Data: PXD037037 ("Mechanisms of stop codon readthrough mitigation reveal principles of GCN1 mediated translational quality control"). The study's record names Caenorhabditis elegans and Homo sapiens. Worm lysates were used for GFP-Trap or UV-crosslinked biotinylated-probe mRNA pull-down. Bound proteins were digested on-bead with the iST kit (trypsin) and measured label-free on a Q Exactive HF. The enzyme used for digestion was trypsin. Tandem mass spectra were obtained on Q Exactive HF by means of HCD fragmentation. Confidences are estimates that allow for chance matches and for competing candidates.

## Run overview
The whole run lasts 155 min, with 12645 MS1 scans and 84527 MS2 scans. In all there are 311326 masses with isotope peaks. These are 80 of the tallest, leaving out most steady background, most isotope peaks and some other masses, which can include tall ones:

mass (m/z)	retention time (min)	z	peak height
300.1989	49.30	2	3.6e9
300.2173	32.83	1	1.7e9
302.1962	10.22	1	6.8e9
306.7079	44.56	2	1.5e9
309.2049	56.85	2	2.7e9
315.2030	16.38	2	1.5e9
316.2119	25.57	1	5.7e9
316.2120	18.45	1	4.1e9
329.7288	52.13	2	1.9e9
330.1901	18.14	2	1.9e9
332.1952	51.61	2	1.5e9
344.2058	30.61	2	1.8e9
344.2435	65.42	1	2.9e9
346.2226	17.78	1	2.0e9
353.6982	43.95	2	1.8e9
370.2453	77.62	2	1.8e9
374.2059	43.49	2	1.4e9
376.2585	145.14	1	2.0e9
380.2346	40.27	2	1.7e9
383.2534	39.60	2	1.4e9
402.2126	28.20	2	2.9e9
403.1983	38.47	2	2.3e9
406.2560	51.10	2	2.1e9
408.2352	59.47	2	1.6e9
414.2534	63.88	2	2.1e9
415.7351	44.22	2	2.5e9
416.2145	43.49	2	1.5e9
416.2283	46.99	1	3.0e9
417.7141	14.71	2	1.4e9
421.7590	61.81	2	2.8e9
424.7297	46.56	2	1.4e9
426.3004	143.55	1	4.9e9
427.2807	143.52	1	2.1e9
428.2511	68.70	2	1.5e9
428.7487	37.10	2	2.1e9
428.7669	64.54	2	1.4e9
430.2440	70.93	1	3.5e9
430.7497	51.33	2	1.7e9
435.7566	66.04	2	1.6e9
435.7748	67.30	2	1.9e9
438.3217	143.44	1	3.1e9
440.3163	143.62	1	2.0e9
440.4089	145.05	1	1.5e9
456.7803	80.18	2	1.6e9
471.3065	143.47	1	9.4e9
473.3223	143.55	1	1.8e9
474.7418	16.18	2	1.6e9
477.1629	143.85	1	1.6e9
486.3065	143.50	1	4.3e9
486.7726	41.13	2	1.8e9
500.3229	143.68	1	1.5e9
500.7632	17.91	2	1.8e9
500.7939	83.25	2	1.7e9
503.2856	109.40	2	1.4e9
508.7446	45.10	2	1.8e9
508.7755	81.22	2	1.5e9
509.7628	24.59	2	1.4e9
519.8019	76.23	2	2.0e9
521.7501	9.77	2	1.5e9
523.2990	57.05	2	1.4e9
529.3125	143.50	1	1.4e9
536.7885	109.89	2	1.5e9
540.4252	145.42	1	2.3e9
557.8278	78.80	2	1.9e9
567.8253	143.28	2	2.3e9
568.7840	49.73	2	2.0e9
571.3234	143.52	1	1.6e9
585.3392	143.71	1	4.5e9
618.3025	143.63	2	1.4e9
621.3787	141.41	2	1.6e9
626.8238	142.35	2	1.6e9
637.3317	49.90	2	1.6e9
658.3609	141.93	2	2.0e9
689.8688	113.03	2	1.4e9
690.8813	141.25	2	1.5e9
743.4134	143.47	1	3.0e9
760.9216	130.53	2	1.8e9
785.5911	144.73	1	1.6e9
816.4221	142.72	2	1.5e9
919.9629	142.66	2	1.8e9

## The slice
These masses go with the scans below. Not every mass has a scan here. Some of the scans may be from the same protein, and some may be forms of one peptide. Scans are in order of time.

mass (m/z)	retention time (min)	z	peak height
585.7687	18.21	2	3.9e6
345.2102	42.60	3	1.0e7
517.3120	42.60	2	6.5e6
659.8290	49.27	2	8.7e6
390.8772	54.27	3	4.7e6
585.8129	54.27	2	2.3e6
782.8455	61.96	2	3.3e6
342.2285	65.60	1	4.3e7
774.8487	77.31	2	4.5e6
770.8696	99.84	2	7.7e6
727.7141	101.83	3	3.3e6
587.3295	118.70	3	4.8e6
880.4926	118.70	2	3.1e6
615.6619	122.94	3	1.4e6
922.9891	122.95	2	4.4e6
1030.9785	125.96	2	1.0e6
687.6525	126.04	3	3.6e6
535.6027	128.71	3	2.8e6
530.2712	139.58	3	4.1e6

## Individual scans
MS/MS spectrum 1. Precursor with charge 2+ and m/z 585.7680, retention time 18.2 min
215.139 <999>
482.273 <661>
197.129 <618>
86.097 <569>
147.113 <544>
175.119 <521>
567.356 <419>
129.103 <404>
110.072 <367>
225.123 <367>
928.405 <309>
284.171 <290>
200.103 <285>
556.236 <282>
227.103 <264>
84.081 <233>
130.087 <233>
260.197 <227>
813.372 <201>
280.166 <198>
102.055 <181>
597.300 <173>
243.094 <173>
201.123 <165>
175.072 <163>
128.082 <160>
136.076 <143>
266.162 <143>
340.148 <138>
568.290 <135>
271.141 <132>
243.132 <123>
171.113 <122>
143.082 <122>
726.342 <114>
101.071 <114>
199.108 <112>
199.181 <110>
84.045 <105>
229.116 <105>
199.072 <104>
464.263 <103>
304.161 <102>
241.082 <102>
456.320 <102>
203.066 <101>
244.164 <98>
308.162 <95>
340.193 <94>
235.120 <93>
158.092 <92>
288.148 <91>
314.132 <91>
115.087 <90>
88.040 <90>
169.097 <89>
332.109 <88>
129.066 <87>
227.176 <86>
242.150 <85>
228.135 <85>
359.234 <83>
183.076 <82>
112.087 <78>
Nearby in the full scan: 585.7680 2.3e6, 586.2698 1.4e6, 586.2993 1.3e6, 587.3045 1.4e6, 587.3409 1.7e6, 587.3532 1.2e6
Top candidate: ELDSEDPTHK
Confidence in the match: confident
Other candidates: none
Ion assignments: 147.113 = y1+ | 284.171 = y2+ | 482.273 = y4+ | 597.300 = y5+ | 726.342 = y6+ | 813.372 = y7+ | 928.405 = y8+ | 243.132 = b2+ | 129.103 = y1-H2O+ | 130.087 = y1-NH3+ | 266.162 = y2-H2O+ | 464.263 = y4-H2O+ | 225.123 = b2-H2O+ | 340.148 = b3-H2O+ | 102.055 = a1+ | 215.139 = a2+ | 171.113 = PT-CO internal | 175.072 = DS-CO internal | 199.108 = PT internal | 203.066 = DS internal | 314.132 = DPT internal | 332.109 = DSE internal | 84.045 = immonium E-H2O | 84.081 = immonium K-NH3 | 86.097 = immonium L/I | 88.040 = immonium D | 110.072 = immonium H

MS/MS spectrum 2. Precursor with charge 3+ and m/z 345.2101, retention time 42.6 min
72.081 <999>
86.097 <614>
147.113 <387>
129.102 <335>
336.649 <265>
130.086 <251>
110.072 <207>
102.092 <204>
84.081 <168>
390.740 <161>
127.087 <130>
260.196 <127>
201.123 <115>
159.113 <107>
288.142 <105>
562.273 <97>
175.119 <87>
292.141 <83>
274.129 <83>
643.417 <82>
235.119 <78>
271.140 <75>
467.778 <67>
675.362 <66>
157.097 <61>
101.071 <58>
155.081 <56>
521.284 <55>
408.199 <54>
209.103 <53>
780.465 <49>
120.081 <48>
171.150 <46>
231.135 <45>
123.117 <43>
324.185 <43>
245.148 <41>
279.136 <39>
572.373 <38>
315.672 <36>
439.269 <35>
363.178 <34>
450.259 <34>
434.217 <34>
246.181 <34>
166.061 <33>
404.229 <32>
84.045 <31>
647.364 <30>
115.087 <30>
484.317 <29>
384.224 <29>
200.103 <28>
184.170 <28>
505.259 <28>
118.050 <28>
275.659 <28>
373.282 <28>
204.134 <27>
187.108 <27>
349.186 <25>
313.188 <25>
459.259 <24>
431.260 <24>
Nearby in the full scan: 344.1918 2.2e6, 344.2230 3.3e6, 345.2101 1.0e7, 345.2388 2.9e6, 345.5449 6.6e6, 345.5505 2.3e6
Top candidate: VGPHAAQILK
Confidence in the match: confident
Other candidates: none
Ion assignments: 147.113 = y1+ | 260.196 = y2+ | 373.282 = y3+ | 572.373 = y5+ | 643.417 = y6+ | 780.465 = y7+ | 390.740 = y7++ | 439.269 = y8++ | 467.778 = y9++ | 157.097 = b2+ | 130.086 = y1-NH3+ | 484.317 = y4-NH3+ | 459.259 = y9-NH3++ | 129.102 = a2+ | 127.087 = GP-CO internal | 155.081 = GP internal | 200.103 = AQ internal | 209.103 = HA internal | 235.119 = PH internal | 271.140 = AAQ internal | 292.141 = GPH internal | 313.188 = AQI internal | 363.178 = GPHA internal | 384.224 = AAQI internal | 408.199 = HAAQ internal | 72.081 = immonium V | 84.045 = immonium Q-NH3 | 84.081 = immonium K-NH3 | 86.097 = immonium L/I | 101.071 = immonium Q | 110.072 = immonium H

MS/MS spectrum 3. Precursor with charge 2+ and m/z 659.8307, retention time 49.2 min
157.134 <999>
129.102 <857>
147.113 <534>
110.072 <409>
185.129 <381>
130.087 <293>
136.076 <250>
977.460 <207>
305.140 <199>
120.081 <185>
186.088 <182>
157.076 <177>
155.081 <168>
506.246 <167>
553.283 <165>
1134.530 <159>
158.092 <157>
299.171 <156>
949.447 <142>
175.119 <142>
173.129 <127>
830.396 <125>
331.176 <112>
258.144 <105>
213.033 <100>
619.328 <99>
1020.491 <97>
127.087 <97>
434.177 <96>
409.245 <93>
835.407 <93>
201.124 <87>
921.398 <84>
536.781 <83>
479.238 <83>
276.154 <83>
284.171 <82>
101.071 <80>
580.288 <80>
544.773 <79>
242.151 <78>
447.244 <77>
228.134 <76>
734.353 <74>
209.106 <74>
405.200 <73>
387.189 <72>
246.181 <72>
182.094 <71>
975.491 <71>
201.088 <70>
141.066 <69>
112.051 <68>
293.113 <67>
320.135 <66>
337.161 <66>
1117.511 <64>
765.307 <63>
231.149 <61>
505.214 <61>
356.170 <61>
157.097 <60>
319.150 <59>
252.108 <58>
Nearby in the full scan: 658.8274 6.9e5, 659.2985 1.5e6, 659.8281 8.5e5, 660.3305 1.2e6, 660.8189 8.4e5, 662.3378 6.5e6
Top candidate: AINANTDLTEEK
Confidence in the match: confident
Other candidates: none
Ion assignments: 147.113 = y1+ | 276.154 = y2+ | 405.200 = y3+ | 506.246 = y4+ | 619.328 = y5+ | 734.353 = y6+ | 835.407 = y7+ | 949.447 = y8+ | 1020.491 = y9+ | 1134.530 = y10+ | 185.129 = b2+ | 299.171 = b3+ | 129.102 = y1-H2O+ | 130.087 = y1-NH3+ | 258.144 = y2-H2O+ | 387.189 = y3-H2O+ | 1117.511 = y10-NH3+ | 157.134 = a2+

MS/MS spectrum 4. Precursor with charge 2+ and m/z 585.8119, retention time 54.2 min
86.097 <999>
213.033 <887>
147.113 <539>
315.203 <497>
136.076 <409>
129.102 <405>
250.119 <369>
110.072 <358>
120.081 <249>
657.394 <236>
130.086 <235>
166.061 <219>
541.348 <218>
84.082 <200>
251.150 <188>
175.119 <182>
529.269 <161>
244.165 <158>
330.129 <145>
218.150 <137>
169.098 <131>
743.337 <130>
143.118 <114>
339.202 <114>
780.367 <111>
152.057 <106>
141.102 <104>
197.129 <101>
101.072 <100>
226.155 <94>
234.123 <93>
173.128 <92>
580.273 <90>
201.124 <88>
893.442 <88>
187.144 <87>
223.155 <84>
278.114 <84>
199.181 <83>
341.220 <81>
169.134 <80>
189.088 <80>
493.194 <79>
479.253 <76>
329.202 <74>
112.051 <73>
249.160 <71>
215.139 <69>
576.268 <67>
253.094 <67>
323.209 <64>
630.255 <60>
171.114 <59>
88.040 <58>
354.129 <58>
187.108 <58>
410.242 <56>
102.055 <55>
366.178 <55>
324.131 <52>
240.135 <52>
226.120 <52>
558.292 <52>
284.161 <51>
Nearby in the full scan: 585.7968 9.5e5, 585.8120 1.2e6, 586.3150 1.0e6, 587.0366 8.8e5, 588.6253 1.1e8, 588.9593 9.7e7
Top candidate: IHDDVYIPAK
Confidence in the match: confident
Other candidates: none
Ion assignments: 147.113 = y1+ | 218.150 = y2+ | 315.203 = y3+ | 529.269 = y9++ | 251.150 = b2+ | 366.178 = b3+ | 580.273 = b5+ | 743.337 = b6+ | 129.102 = y1-H2O+ | 130.086 = y1-NH3+ | 201.124 = y2-NH3+ | 223.155 = a2+ | 330.129 = DDV internal | 493.194 = DDVY internal | 84.082 = immonium K-NH3 | 86.097 = immonium L/I | 88.040 = immonium D | 110.072 = immonium H | 136.076 = immonium Y

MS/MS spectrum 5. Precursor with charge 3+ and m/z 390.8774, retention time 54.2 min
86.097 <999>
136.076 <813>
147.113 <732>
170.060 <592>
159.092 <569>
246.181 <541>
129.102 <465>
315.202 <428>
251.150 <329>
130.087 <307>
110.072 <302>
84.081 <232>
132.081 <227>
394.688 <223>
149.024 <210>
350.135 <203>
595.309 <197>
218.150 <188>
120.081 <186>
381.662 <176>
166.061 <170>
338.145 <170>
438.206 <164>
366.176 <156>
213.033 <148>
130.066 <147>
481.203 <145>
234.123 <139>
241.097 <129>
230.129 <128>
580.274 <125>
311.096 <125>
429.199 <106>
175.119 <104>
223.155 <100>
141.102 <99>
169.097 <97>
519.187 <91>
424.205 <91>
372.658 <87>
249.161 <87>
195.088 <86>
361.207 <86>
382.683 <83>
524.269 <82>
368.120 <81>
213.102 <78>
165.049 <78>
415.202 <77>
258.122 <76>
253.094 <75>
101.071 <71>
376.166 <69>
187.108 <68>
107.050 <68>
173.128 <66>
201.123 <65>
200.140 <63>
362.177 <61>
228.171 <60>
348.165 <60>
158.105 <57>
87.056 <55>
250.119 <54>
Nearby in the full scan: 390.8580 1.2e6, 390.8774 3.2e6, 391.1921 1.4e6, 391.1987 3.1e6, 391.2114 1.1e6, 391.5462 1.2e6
The same neutral mass as scan 4, in a different charge state and at about the same time. Recurring here: scan 4's b2+, b3+, b5+, y1+, y2+ and y3+.
Top candidate: IHDDVYIPAK
Confidence in the match: confident
Other candidates: none
Ion assignments: 147.113 = y1+ | 218.150 = y2+ | 315.202 = y3+ | 158.105 = y3++ | 251.150 = b2+ | 366.176 = b3+ | 481.203 = b4+ | 580.274 = b5+ | 129.102 = y1-H2O+ | 130.087 = y1-NH3+ | 200.140 = y2-H2O+ | 201.123 = y2-NH3+ | 348.165 = b3-H2O+ | 223.155 = a2+ | 368.120 = HDD internal | 84.081 = immonium K-NH3 | 86.097 = immonium L/I | 110.072 = immonium H | 136.076 = immonium Y

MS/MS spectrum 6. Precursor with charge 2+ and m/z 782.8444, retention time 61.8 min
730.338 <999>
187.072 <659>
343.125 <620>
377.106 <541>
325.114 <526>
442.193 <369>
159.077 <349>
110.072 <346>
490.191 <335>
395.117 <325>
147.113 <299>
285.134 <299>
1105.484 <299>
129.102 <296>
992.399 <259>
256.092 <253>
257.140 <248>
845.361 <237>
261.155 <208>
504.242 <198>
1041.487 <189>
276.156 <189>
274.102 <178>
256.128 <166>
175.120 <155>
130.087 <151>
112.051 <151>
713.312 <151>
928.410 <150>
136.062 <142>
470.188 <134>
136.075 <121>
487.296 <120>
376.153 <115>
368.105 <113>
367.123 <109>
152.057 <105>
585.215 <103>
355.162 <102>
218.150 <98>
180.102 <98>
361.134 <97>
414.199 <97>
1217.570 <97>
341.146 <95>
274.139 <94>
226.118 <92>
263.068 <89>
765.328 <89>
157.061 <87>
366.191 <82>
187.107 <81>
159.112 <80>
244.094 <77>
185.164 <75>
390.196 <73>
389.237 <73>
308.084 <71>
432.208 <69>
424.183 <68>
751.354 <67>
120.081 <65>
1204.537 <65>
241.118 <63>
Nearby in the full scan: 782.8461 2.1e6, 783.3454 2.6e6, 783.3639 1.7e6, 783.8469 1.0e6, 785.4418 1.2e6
Top candidate: DASSVLM(+15.99)DPENENK
Confidence in the match: confident
Other candidates: none
Ion assignments: 147.113 = y1+ | 261.155 = y2+ | 390.196 = y3+ | 504.242 = y4+ | 730.338 = y6+ | 845.361 = y7+ | 992.399 = y8+ | 1105.484 = y9+ | 1204.537 = y10+ | 187.072 = b2+ | 274.102 = b3+ | 361.134 = b4+ | 129.102 = y1-H2O+ | 130.087 = y1-NH3+ | 713.312 = y6-NH3+ | 1041.487 = y9-CH4SO+ | 256.092 = b3-H2O+ | 343.125 = b4-H2O+ | 442.193 = b5-H2O+ | 159.077 = a2+ | 159.112 = SV-CO internal | 187.107 = SV internal | 244.094 = EN internal | 256.128 = SSV-H2O internal | 263.068 = M(+15.99)D internal | 274.139 = SSV internal | 341.146 = PEN internal | 376.153 = LM(+15.99)D internal | 470.188 = PENE internal

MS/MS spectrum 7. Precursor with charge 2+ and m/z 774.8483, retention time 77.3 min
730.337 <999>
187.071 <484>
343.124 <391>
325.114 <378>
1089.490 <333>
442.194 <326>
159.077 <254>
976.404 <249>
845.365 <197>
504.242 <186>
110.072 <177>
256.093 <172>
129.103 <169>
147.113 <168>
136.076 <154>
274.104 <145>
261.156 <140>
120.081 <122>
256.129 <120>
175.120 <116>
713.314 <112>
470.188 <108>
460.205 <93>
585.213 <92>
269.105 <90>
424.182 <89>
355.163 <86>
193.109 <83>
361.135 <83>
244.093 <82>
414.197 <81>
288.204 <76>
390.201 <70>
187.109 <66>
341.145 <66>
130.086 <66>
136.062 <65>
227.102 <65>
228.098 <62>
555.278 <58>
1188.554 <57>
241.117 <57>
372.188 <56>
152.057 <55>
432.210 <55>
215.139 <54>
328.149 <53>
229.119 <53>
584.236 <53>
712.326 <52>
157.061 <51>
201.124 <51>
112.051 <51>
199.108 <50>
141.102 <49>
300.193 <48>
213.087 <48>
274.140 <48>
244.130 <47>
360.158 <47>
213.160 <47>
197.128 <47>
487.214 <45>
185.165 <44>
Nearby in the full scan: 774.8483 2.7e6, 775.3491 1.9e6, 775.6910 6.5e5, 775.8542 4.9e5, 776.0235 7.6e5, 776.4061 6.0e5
Against scan 6, this peptide measures about 15.99 Da lighter. The peaks in common include scan 6's b3+, b4+, y1+, y2+, y3+, y4+, y6+ and y7+. Shifted by that mass: that scan's y8+ to 976.404, y9+ to 1089.490, y10+ to 1188.554.
Top candidate: DASSVLMDPENENK
Confidence in the match: confident
Other candidates: none
Ion assignments: 147.113 = y1+ | 261.156 = y2+ | 390.201 = y3+ | 504.242 = y4+ | 730.337 = y6+ | 845.365 = y7+ | 976.404 = y8+ | 1089.490 = y9+ | 1188.554 = y10+ | 187.071 = b2+ | 274.104 = b3+ | 361.135 = b4+ | 460.205 = b5+ | 129.103 = y1-H2O+ | 130.086 = y1-NH3+ | 244.130 = y2-NH3+ | 372.188 = y3-H2O+ | 487.214 = y4-NH3+ | 712.326 = y6-H2O+ | 713.314 = y6-NH3+ | 256.093 = b3-H2O+ | 343.124 = b4-H2O+ | 442.194 = b5-H2O+ | 555.278 = b6-H2O+ | 159.077 = a2+ | 432.210 = a5+ | 185.165 = VL-CO internal | 187.109 = SV internal | 199.108 = PE-CO internal | 213.087 = DP internal | 213.160 = VL internal | 227.102 = PE internal | 244.093 = EN internal | 256.129 = SSV-H2O internal | 274.140 = SSV internal | 300.193 = SVL internal | 341.145 = PEN internal | 360.158 = LMD internal | 470.188 = PENE internal | 584.236 = PENEN internal

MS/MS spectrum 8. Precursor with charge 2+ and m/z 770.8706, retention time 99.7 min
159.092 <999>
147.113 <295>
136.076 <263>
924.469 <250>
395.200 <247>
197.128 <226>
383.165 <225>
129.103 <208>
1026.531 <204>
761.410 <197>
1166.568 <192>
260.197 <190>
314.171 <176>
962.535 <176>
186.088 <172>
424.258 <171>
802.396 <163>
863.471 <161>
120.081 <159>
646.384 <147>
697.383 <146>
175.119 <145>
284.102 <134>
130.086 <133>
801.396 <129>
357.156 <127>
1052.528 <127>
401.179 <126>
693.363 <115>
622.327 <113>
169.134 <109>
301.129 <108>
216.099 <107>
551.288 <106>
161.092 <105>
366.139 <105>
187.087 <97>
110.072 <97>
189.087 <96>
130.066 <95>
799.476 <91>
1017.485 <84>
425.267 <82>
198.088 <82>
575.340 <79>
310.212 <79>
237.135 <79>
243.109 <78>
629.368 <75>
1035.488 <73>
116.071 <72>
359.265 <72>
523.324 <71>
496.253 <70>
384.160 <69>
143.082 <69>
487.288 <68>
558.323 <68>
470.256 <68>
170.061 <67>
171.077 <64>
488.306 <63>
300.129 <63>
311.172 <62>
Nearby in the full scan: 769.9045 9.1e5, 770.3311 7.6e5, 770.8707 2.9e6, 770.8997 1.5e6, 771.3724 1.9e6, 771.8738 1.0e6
Top candidate: STWNQYDASEVLK
Confidence in the match: confident
Other candidates: none
Ion assignments: 147.113 = y1+ | 260.197 = y2+ | 359.265 = y3+ | 488.306 = y4+ | 575.340 = y5+ | 646.384 = y6+ | 761.410 = y7+ | 924.469 = y8+ | 1052.528 = y9+ | 1166.568 = y10+ | 189.087 = b2+ | 129.103 = y1-H2O+ | 130.086 = y1-NH3+ | 171.077 = b2-H2O+ | 357.156 = b3-H2O+ | 161.092 = a2+ | 136.076 = immonium Y | 159.092 = immonium W

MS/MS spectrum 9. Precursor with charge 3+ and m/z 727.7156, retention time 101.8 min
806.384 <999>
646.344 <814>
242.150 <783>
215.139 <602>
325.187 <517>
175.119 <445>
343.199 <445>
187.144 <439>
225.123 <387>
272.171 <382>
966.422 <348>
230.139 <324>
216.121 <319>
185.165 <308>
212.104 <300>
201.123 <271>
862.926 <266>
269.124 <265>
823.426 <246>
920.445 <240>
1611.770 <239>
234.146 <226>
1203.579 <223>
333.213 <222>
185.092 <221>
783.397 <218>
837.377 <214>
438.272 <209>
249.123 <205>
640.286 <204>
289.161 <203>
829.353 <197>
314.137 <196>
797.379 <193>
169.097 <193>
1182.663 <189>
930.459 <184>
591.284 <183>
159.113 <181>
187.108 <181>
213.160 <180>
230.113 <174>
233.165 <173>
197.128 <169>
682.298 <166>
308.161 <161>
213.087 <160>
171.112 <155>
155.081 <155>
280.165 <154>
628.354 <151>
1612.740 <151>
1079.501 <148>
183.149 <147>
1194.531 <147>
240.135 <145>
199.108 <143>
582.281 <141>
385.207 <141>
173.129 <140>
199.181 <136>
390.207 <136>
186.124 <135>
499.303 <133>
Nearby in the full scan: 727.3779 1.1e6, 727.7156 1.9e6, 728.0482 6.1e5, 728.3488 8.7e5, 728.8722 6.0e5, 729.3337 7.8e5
Top candidate: IQTILPSSHC(+57.02)IFHPTDVSK isolated at M+1
Confidence in the match: confident
Other candidates: none
Ion assignments: 234.146 = y2+ | 333.213 = y3+ | 646.344 = y6+ | 783.397 = y7+ | 930.459 = y8+ | 1203.579 = y10+ | 1611.770 = y14+ | 806.384 = y14++ | 862.926 = y15++ | 242.150 = b2+ | 343.199 = b3+ | 797.379 = y14-H2O++ | 225.123 = b2-NH3+ | 325.187 = b3-H2O+ | 438.272 = b4-H2O+ | 314.137 = PTD internal | 385.207 = LPSS internal | 682.298 = PSSHC(+57.02)I internal

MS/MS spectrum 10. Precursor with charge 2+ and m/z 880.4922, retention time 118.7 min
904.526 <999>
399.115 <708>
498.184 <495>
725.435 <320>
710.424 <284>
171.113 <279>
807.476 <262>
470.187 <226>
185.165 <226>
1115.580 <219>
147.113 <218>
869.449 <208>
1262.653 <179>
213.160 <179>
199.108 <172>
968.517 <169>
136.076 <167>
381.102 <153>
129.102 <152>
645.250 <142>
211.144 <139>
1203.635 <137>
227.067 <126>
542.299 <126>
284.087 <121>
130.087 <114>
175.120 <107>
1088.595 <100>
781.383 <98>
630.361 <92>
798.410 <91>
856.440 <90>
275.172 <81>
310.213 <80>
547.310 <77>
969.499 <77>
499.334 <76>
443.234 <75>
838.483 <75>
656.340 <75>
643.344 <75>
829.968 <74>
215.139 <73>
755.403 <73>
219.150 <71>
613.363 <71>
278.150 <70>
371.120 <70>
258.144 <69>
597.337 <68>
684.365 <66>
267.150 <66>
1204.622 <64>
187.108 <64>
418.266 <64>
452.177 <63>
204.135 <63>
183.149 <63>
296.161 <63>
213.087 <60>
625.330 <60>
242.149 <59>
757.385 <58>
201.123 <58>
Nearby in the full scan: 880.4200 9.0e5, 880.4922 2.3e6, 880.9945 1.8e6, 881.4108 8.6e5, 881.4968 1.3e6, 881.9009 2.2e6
Top candidate: TPPTFVNVPPPPAGIQK
Confidence in the match: confident
Other candidates: none
Ion assignments: 147.113 = y1+ | 275.172 = y2+ | 613.363 = y6+ | 710.424 = y7+ | 807.476 = y8+ | 904.526 = y9+ | 829.968 = y16++ | 199.108 = b2+ | 296.161 = b3+ | 643.344 = b6+ | 757.385 = b7+ | 129.102 = y1-H2O+ | 130.087 = y1-NH3+ | 258.144 = y2-NH3+ | 278.150 = b3-H2O+ | 625.330 = b6-H2O+ | 171.113 = a2+ | 242.149 = AGI internal | 542.299 = PPTFV internal | 656.340 = PPTFVN internal

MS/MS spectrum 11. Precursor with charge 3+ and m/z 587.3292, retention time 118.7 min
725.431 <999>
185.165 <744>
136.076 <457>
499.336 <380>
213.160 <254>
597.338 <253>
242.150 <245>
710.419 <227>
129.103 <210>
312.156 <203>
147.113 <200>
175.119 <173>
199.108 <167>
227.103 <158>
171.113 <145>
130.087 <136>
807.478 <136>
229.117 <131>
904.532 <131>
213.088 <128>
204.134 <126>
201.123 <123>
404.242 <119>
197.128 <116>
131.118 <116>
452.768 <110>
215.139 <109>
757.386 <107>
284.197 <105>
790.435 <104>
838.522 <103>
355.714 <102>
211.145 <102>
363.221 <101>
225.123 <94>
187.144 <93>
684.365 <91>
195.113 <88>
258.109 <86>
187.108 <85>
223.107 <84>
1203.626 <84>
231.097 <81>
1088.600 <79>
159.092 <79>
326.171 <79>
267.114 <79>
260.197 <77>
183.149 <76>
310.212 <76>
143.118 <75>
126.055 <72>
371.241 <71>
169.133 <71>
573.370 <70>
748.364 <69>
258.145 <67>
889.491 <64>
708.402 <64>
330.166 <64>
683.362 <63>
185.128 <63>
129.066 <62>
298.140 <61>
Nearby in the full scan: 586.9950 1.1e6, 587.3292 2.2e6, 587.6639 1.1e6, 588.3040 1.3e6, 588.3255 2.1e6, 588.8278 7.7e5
Same neutral mass as scan 10, in a different charge state and at about the same time. Recurring here: scan 10's b2+, b7+, y1+, y7+, y8+ and y9+.
Top candidate: TPPTFVNVPPPPAGIQK
Confidence in the match: fairly confident
Other candidates: none
Ion assignments: 147.113 = y1+ | 710.419 = y7+ | 355.714 = y7++ | 807.478 = y8+ | 404.242 = y8++ | 904.532 = y9+ | 452.768 = y9++ | 199.108 = b2+ | 757.386 = b7+ | 129.103 = y1-H2O+ | 130.087 = y1-NH3+ | 258.145 = y2-NH3+ | 790.435 = y8-NH3+ | 171.113 = a2+

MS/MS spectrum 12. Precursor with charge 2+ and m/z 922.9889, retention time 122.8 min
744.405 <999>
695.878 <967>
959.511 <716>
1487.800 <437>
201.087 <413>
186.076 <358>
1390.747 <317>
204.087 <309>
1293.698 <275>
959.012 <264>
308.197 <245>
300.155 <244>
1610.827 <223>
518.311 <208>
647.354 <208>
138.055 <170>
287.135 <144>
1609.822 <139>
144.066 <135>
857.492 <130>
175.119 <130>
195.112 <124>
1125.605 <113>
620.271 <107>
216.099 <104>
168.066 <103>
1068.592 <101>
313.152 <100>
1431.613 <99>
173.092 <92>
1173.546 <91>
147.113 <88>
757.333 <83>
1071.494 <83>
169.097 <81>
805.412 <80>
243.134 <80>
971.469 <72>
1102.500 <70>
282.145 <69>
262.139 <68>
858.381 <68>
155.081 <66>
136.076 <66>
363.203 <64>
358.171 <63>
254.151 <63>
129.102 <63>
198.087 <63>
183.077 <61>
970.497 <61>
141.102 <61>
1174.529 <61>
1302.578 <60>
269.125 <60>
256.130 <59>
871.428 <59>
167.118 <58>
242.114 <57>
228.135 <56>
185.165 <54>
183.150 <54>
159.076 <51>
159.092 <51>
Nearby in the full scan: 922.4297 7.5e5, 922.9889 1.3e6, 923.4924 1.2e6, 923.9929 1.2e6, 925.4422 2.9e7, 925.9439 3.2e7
Top candidate: ASGAAPPPAGPNPLEPVFR
Confidence in the match: confident
Other candidates: none
Ion assignments: 175.119 = y1+ | 518.311 = y4+ | 647.354 = y5+ | 857.492 = y7+ | 1068.592 = y9+ | 1125.605 = y10+ | 1293.698 = y12+ | 1390.747 = y13+ | 695.878 = y13++ | 1487.800 = y14+ | 744.405 = y14++ | 159.076 = b2+ | 216.099 = b3+ | 287.135 = b4+ | 358.171 = b5+ | 198.087 = b3-H2O+ | 269.125 = b4-H2O+ | 971.469 = b12-NH3+ | 141.102 = AP-CO internal | 155.081 = GP internal | 167.118 = PP-CO internal | 169.097 = AP internal | 195.112 = PP internal | 243.134 = LE internal | 363.203 = APPP internal

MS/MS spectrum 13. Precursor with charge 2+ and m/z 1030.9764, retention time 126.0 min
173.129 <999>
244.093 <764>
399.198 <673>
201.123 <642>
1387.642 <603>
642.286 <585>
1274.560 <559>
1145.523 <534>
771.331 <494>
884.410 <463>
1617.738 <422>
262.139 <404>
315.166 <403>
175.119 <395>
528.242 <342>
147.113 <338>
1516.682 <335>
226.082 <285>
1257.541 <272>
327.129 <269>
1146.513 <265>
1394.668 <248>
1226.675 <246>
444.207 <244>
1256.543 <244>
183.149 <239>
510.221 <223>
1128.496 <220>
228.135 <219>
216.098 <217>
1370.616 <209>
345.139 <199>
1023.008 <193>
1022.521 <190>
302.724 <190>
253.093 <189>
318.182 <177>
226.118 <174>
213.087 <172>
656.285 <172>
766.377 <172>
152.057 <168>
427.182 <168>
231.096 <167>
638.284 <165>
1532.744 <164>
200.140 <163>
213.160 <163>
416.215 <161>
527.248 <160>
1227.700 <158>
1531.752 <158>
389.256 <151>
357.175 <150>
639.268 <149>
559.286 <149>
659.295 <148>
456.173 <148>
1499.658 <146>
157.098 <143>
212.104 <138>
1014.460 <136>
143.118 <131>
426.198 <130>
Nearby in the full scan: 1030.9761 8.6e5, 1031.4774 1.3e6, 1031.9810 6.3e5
Top candidate: SLNETELENFLENEHDK
Confidence in the match: confident
Other candidates: none
Ion assignments: 147.113 = y1+ | 262.139 = y2+ | 399.198 = y3+ | 528.242 = y4+ | 642.286 = y5+ | 771.331 = y6+ | 884.410 = y7+ | 1145.523 = y9+ | 1274.560 = y10+ | 1387.642 = y11+ | 1516.682 = y12+ | 1617.738 = y13+ | 201.123 = b2+ | 315.166 = b3+ | 444.207 = b4+ | 1014.460 = y8-NH3+ | 1128.496 = y9-NH3+ | 1256.543 = y10-H2O+ | 1257.541 = y10-NH3+ | 1370.616 = y11-NH3+ | 1499.658 = y12-NH3+ | 426.198 = b4-H2O+ | 427.182 = b4-NH3+ | 527.248 = b5-H2O+ | 656.285 = b6-H2O+ | 173.129 = a2+ | 416.215 = a4+ | 200.140 = LN-CO internal | 213.087 = ET-H2O internal | 216.098 = NE-CO internal | 226.082 = NE-H2O internal | 228.135 = LN internal | 231.096 = ET internal | 244.093 = NE internal | 253.093 = HD internal | 327.129 = NET-H2O internal | 345.139 = NET internal | 357.175 = LNE internal

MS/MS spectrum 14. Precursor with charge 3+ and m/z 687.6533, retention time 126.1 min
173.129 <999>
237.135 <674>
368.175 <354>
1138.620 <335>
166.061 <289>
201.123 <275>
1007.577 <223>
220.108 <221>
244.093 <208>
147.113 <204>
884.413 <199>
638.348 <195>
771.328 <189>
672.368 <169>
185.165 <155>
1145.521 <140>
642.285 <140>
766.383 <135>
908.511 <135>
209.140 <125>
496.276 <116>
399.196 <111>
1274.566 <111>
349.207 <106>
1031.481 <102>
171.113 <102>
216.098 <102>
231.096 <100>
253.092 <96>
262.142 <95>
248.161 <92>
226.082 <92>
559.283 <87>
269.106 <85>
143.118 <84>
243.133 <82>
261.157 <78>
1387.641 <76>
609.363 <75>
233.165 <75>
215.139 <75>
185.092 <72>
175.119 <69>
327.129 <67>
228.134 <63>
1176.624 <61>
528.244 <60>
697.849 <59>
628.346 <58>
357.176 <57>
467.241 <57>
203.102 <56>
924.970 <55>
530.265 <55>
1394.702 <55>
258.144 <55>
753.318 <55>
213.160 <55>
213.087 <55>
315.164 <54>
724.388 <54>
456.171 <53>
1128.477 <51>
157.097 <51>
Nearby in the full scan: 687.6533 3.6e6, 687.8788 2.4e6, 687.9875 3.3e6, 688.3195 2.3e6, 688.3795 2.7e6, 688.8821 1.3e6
The same neutral mass as scan 13, at another charge and at about the same time. Shared peaks include that scan's y3+, y4+, y5+, y6+, y7+, y9+, y10+ and y11+.
Top candidate: SLNETELENFLENEHDK
Confidence in the match: confident
Other candidates: none
Ion assignments: 147.113 = y1+ | 262.142 = y2+ | 399.196 = y3+ | 528.244 = y4+ | 642.285 = y5+ | 771.328 = y6+ | 884.413 = y7+ | 1031.481 = y8+ | 1145.521 = y9+ | 1274.566 = y10+ | 1387.641 = y11+ | 201.123 = b2+ | 315.164 = b3+ | 753.318 = y6-H2O+ | 173.129 = a2+ | 357.176 = LNE internal
Looks chimeric with: VHMVAIDIFTTK/2 at m/z 687.88, with 237.135 = b2+ | 248.161 = y2+ | 349.207 = y3+ | 368.175 = b3+ | 467.241 = b4+ | 496.276 = y4+ | 609.363 = y5+ | 724.388 = y6+ | 908.511 = y8+ | 1007.577 = y9+ | 1138.620 = y10+

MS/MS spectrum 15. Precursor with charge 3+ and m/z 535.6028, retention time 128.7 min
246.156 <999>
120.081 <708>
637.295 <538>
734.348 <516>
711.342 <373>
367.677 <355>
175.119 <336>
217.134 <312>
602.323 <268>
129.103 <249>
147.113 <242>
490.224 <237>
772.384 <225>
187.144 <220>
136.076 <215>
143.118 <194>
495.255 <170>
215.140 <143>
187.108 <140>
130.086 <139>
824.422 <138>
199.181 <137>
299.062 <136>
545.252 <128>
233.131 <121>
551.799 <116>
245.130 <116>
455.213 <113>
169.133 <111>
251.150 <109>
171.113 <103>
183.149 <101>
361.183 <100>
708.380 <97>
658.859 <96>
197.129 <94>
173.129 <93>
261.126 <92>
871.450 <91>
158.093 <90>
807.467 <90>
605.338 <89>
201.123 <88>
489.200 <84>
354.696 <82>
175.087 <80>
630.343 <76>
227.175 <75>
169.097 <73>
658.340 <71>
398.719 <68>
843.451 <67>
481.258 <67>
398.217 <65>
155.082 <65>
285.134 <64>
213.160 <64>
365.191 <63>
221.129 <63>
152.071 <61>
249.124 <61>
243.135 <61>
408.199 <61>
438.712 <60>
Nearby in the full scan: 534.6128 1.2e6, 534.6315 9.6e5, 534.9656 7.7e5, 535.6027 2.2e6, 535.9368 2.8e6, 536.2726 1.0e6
Top candidate: M(+15.99)LFHLGGVPFEDAR
Confidence in the match: confident
Other candidates: none
Ion assignments: 175.119 = y1+ | 246.156 = y2+ | 361.183 = y3+ | 490.224 = y4+ | 637.295 = y5+ | 734.348 = y6+ | 367.677 = y6++ | 261.126 = b2+ | 408.199 = b3+ | 545.252 = b4+ | 658.340 = b5+ | 772.384 = b7+ | 871.450 = b8+ | 158.093 = y1-NH3+ | 197.129 = b2-CH4SO+ | 481.258 = b4-CH4SO+ | 708.380 = b7-CH4SO+ | 233.131 = a2+ | 630.343 = a5+ | 843.451 = a8+ | 143.118 = LG-CO internal | 171.113 = LG internal | 217.134 = PF-CO internal | 245.130 = PF internal | 251.150 = HL internal | 285.134 = FH internal | 365.191 = HLGG internal | 398.217 = LFH internal | 489.200 = PFED internal | 120.081 = immonium F

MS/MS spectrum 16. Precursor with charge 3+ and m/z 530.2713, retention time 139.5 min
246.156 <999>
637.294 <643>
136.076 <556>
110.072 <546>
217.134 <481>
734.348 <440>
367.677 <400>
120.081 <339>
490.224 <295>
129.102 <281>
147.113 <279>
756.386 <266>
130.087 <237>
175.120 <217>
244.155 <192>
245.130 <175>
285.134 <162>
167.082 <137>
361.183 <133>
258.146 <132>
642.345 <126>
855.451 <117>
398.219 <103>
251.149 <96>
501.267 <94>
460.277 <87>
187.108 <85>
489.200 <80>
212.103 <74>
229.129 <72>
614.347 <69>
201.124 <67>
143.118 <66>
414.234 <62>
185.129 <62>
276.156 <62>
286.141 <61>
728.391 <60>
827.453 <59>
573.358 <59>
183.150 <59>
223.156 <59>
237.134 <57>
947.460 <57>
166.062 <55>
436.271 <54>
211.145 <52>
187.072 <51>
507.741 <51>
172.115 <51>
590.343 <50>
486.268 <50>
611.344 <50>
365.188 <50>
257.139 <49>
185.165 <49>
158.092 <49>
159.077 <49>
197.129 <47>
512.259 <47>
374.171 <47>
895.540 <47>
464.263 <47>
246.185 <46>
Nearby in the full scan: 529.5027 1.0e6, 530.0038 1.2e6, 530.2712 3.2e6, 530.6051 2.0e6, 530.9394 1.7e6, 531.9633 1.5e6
Relative to scan 15, this peptide measures about 15.99 Da lighter. Recurring here: that scan's y1+, y2+, y3+, y4+, y5+, y6+ and y6++. Shifted by that mass: that scan's b2+ to 245.130, b5+ to 642.345, b7+ to 756.386, b8+ to 855.451.
Top candidate: MLFHLGGVPFEDAR
Confidence in the match: confident
Other candidates: none
Ion assignments: 175.120 = y1+ | 246.156 = y2+ | 361.183 = y3+ | 490.224 = y4+ | 637.294 = y5+ | 734.348 = y6+ | 367.677 = y6++ | 947.460 = y9+ | 245.130 = b2+ | 642.345 = b5+ | 756.386 = b7+ | 855.451 = b8+ | 158.092 = y1-NH3+ | 229.129 = y2-NH3+ | 217.134 = a2+ | 614.347 = a5+ | 728.391 = a7+ | 159.077 = DA-CO internal | 187.072 = DA internal | 197.129 = VP internal | 223.156 = HL-CO internal | 251.149 = HL internal | 257.139 = FH-CO internal | 285.134 = FH internal | 374.171 = PFE internal | 398.219 = LFH internal | 489.200 = PFED internal | 110.072 = immonium H | 120.081 = immonium F

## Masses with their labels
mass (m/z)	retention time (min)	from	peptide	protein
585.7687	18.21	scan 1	ELDSEDPTHK	gst-35
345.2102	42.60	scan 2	VGPHAAQILK	nex-3
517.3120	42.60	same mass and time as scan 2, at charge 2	VGPHAAQILK	nex-3
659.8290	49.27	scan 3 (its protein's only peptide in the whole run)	AINANTDLTEEK	tag-153 (rests on one peptide)
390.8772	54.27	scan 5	IHDDVYIPAK	gst-35
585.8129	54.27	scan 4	IHDDVYIPAK	gst-35
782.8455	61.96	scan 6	DASSVLM(+15.99)DPENENK	Wsv008 (Q9XVX7)
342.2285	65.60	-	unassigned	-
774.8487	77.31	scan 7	DASSVLMDPENENK	Wsv008 (Q9XVX7)
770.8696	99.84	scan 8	STWNQYDASEVLK	S-formylglutathione hydrolase (G5EF86)
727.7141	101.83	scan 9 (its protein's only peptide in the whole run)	IQTILPSSHC(+57.02)IFHPTDVSK isolated at M+1	tag-153 (rests on one peptide)
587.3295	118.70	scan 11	TPPTFVNVPPPPAGIQK	Wsv008 (Q9XVX7)
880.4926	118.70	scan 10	TPPTFVNVPPPPAGIQK	Wsv008 (Q9XVX7)
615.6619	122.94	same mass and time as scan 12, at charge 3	ASGAAPPPAGPNPLEPVFR	Thioredoxin domain-containing protein (Q9N357)
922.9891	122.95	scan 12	ASGAAPPPAGPNPLEPVFR	Thioredoxin domain-containing protein (Q9N357)
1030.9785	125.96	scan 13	SLNETELENFLENEHDK	Major facilitator superfamily (MFS) profile domain-containing protein (G5EC34)
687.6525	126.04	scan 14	SLNETELENFLENEHDK	Major facilitator superfamily (MFS) profile domain-containing protein (G5EC34)
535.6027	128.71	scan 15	M(+15.99)LFHLGGVPFEDAR	gst-35
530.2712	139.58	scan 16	MLFHLGGVPFEDAR	gst-35

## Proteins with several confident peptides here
- Scans 1, 4, 5, 15 and 16: 3 peptides of glutathione transferase (gst-35, Q8T7Z3). These scans cover residues 20-33, 130-139 and 182-191 of its 218 residues.
- Scans 3 and 9: 2 peptides of NOT2/NOT3/NOT5 C-terminal domain-containing protein (tag-153, H2L031). These scans cover residues 334-352 and 389-400 of its 733 residues.
- Scans 6, 7, 10 and 11: 2 peptides of Wsv008 (CELE_K03H1.12, Q9XVX7). These scans cover residues 35-51 and 70-83 of its 132 residues.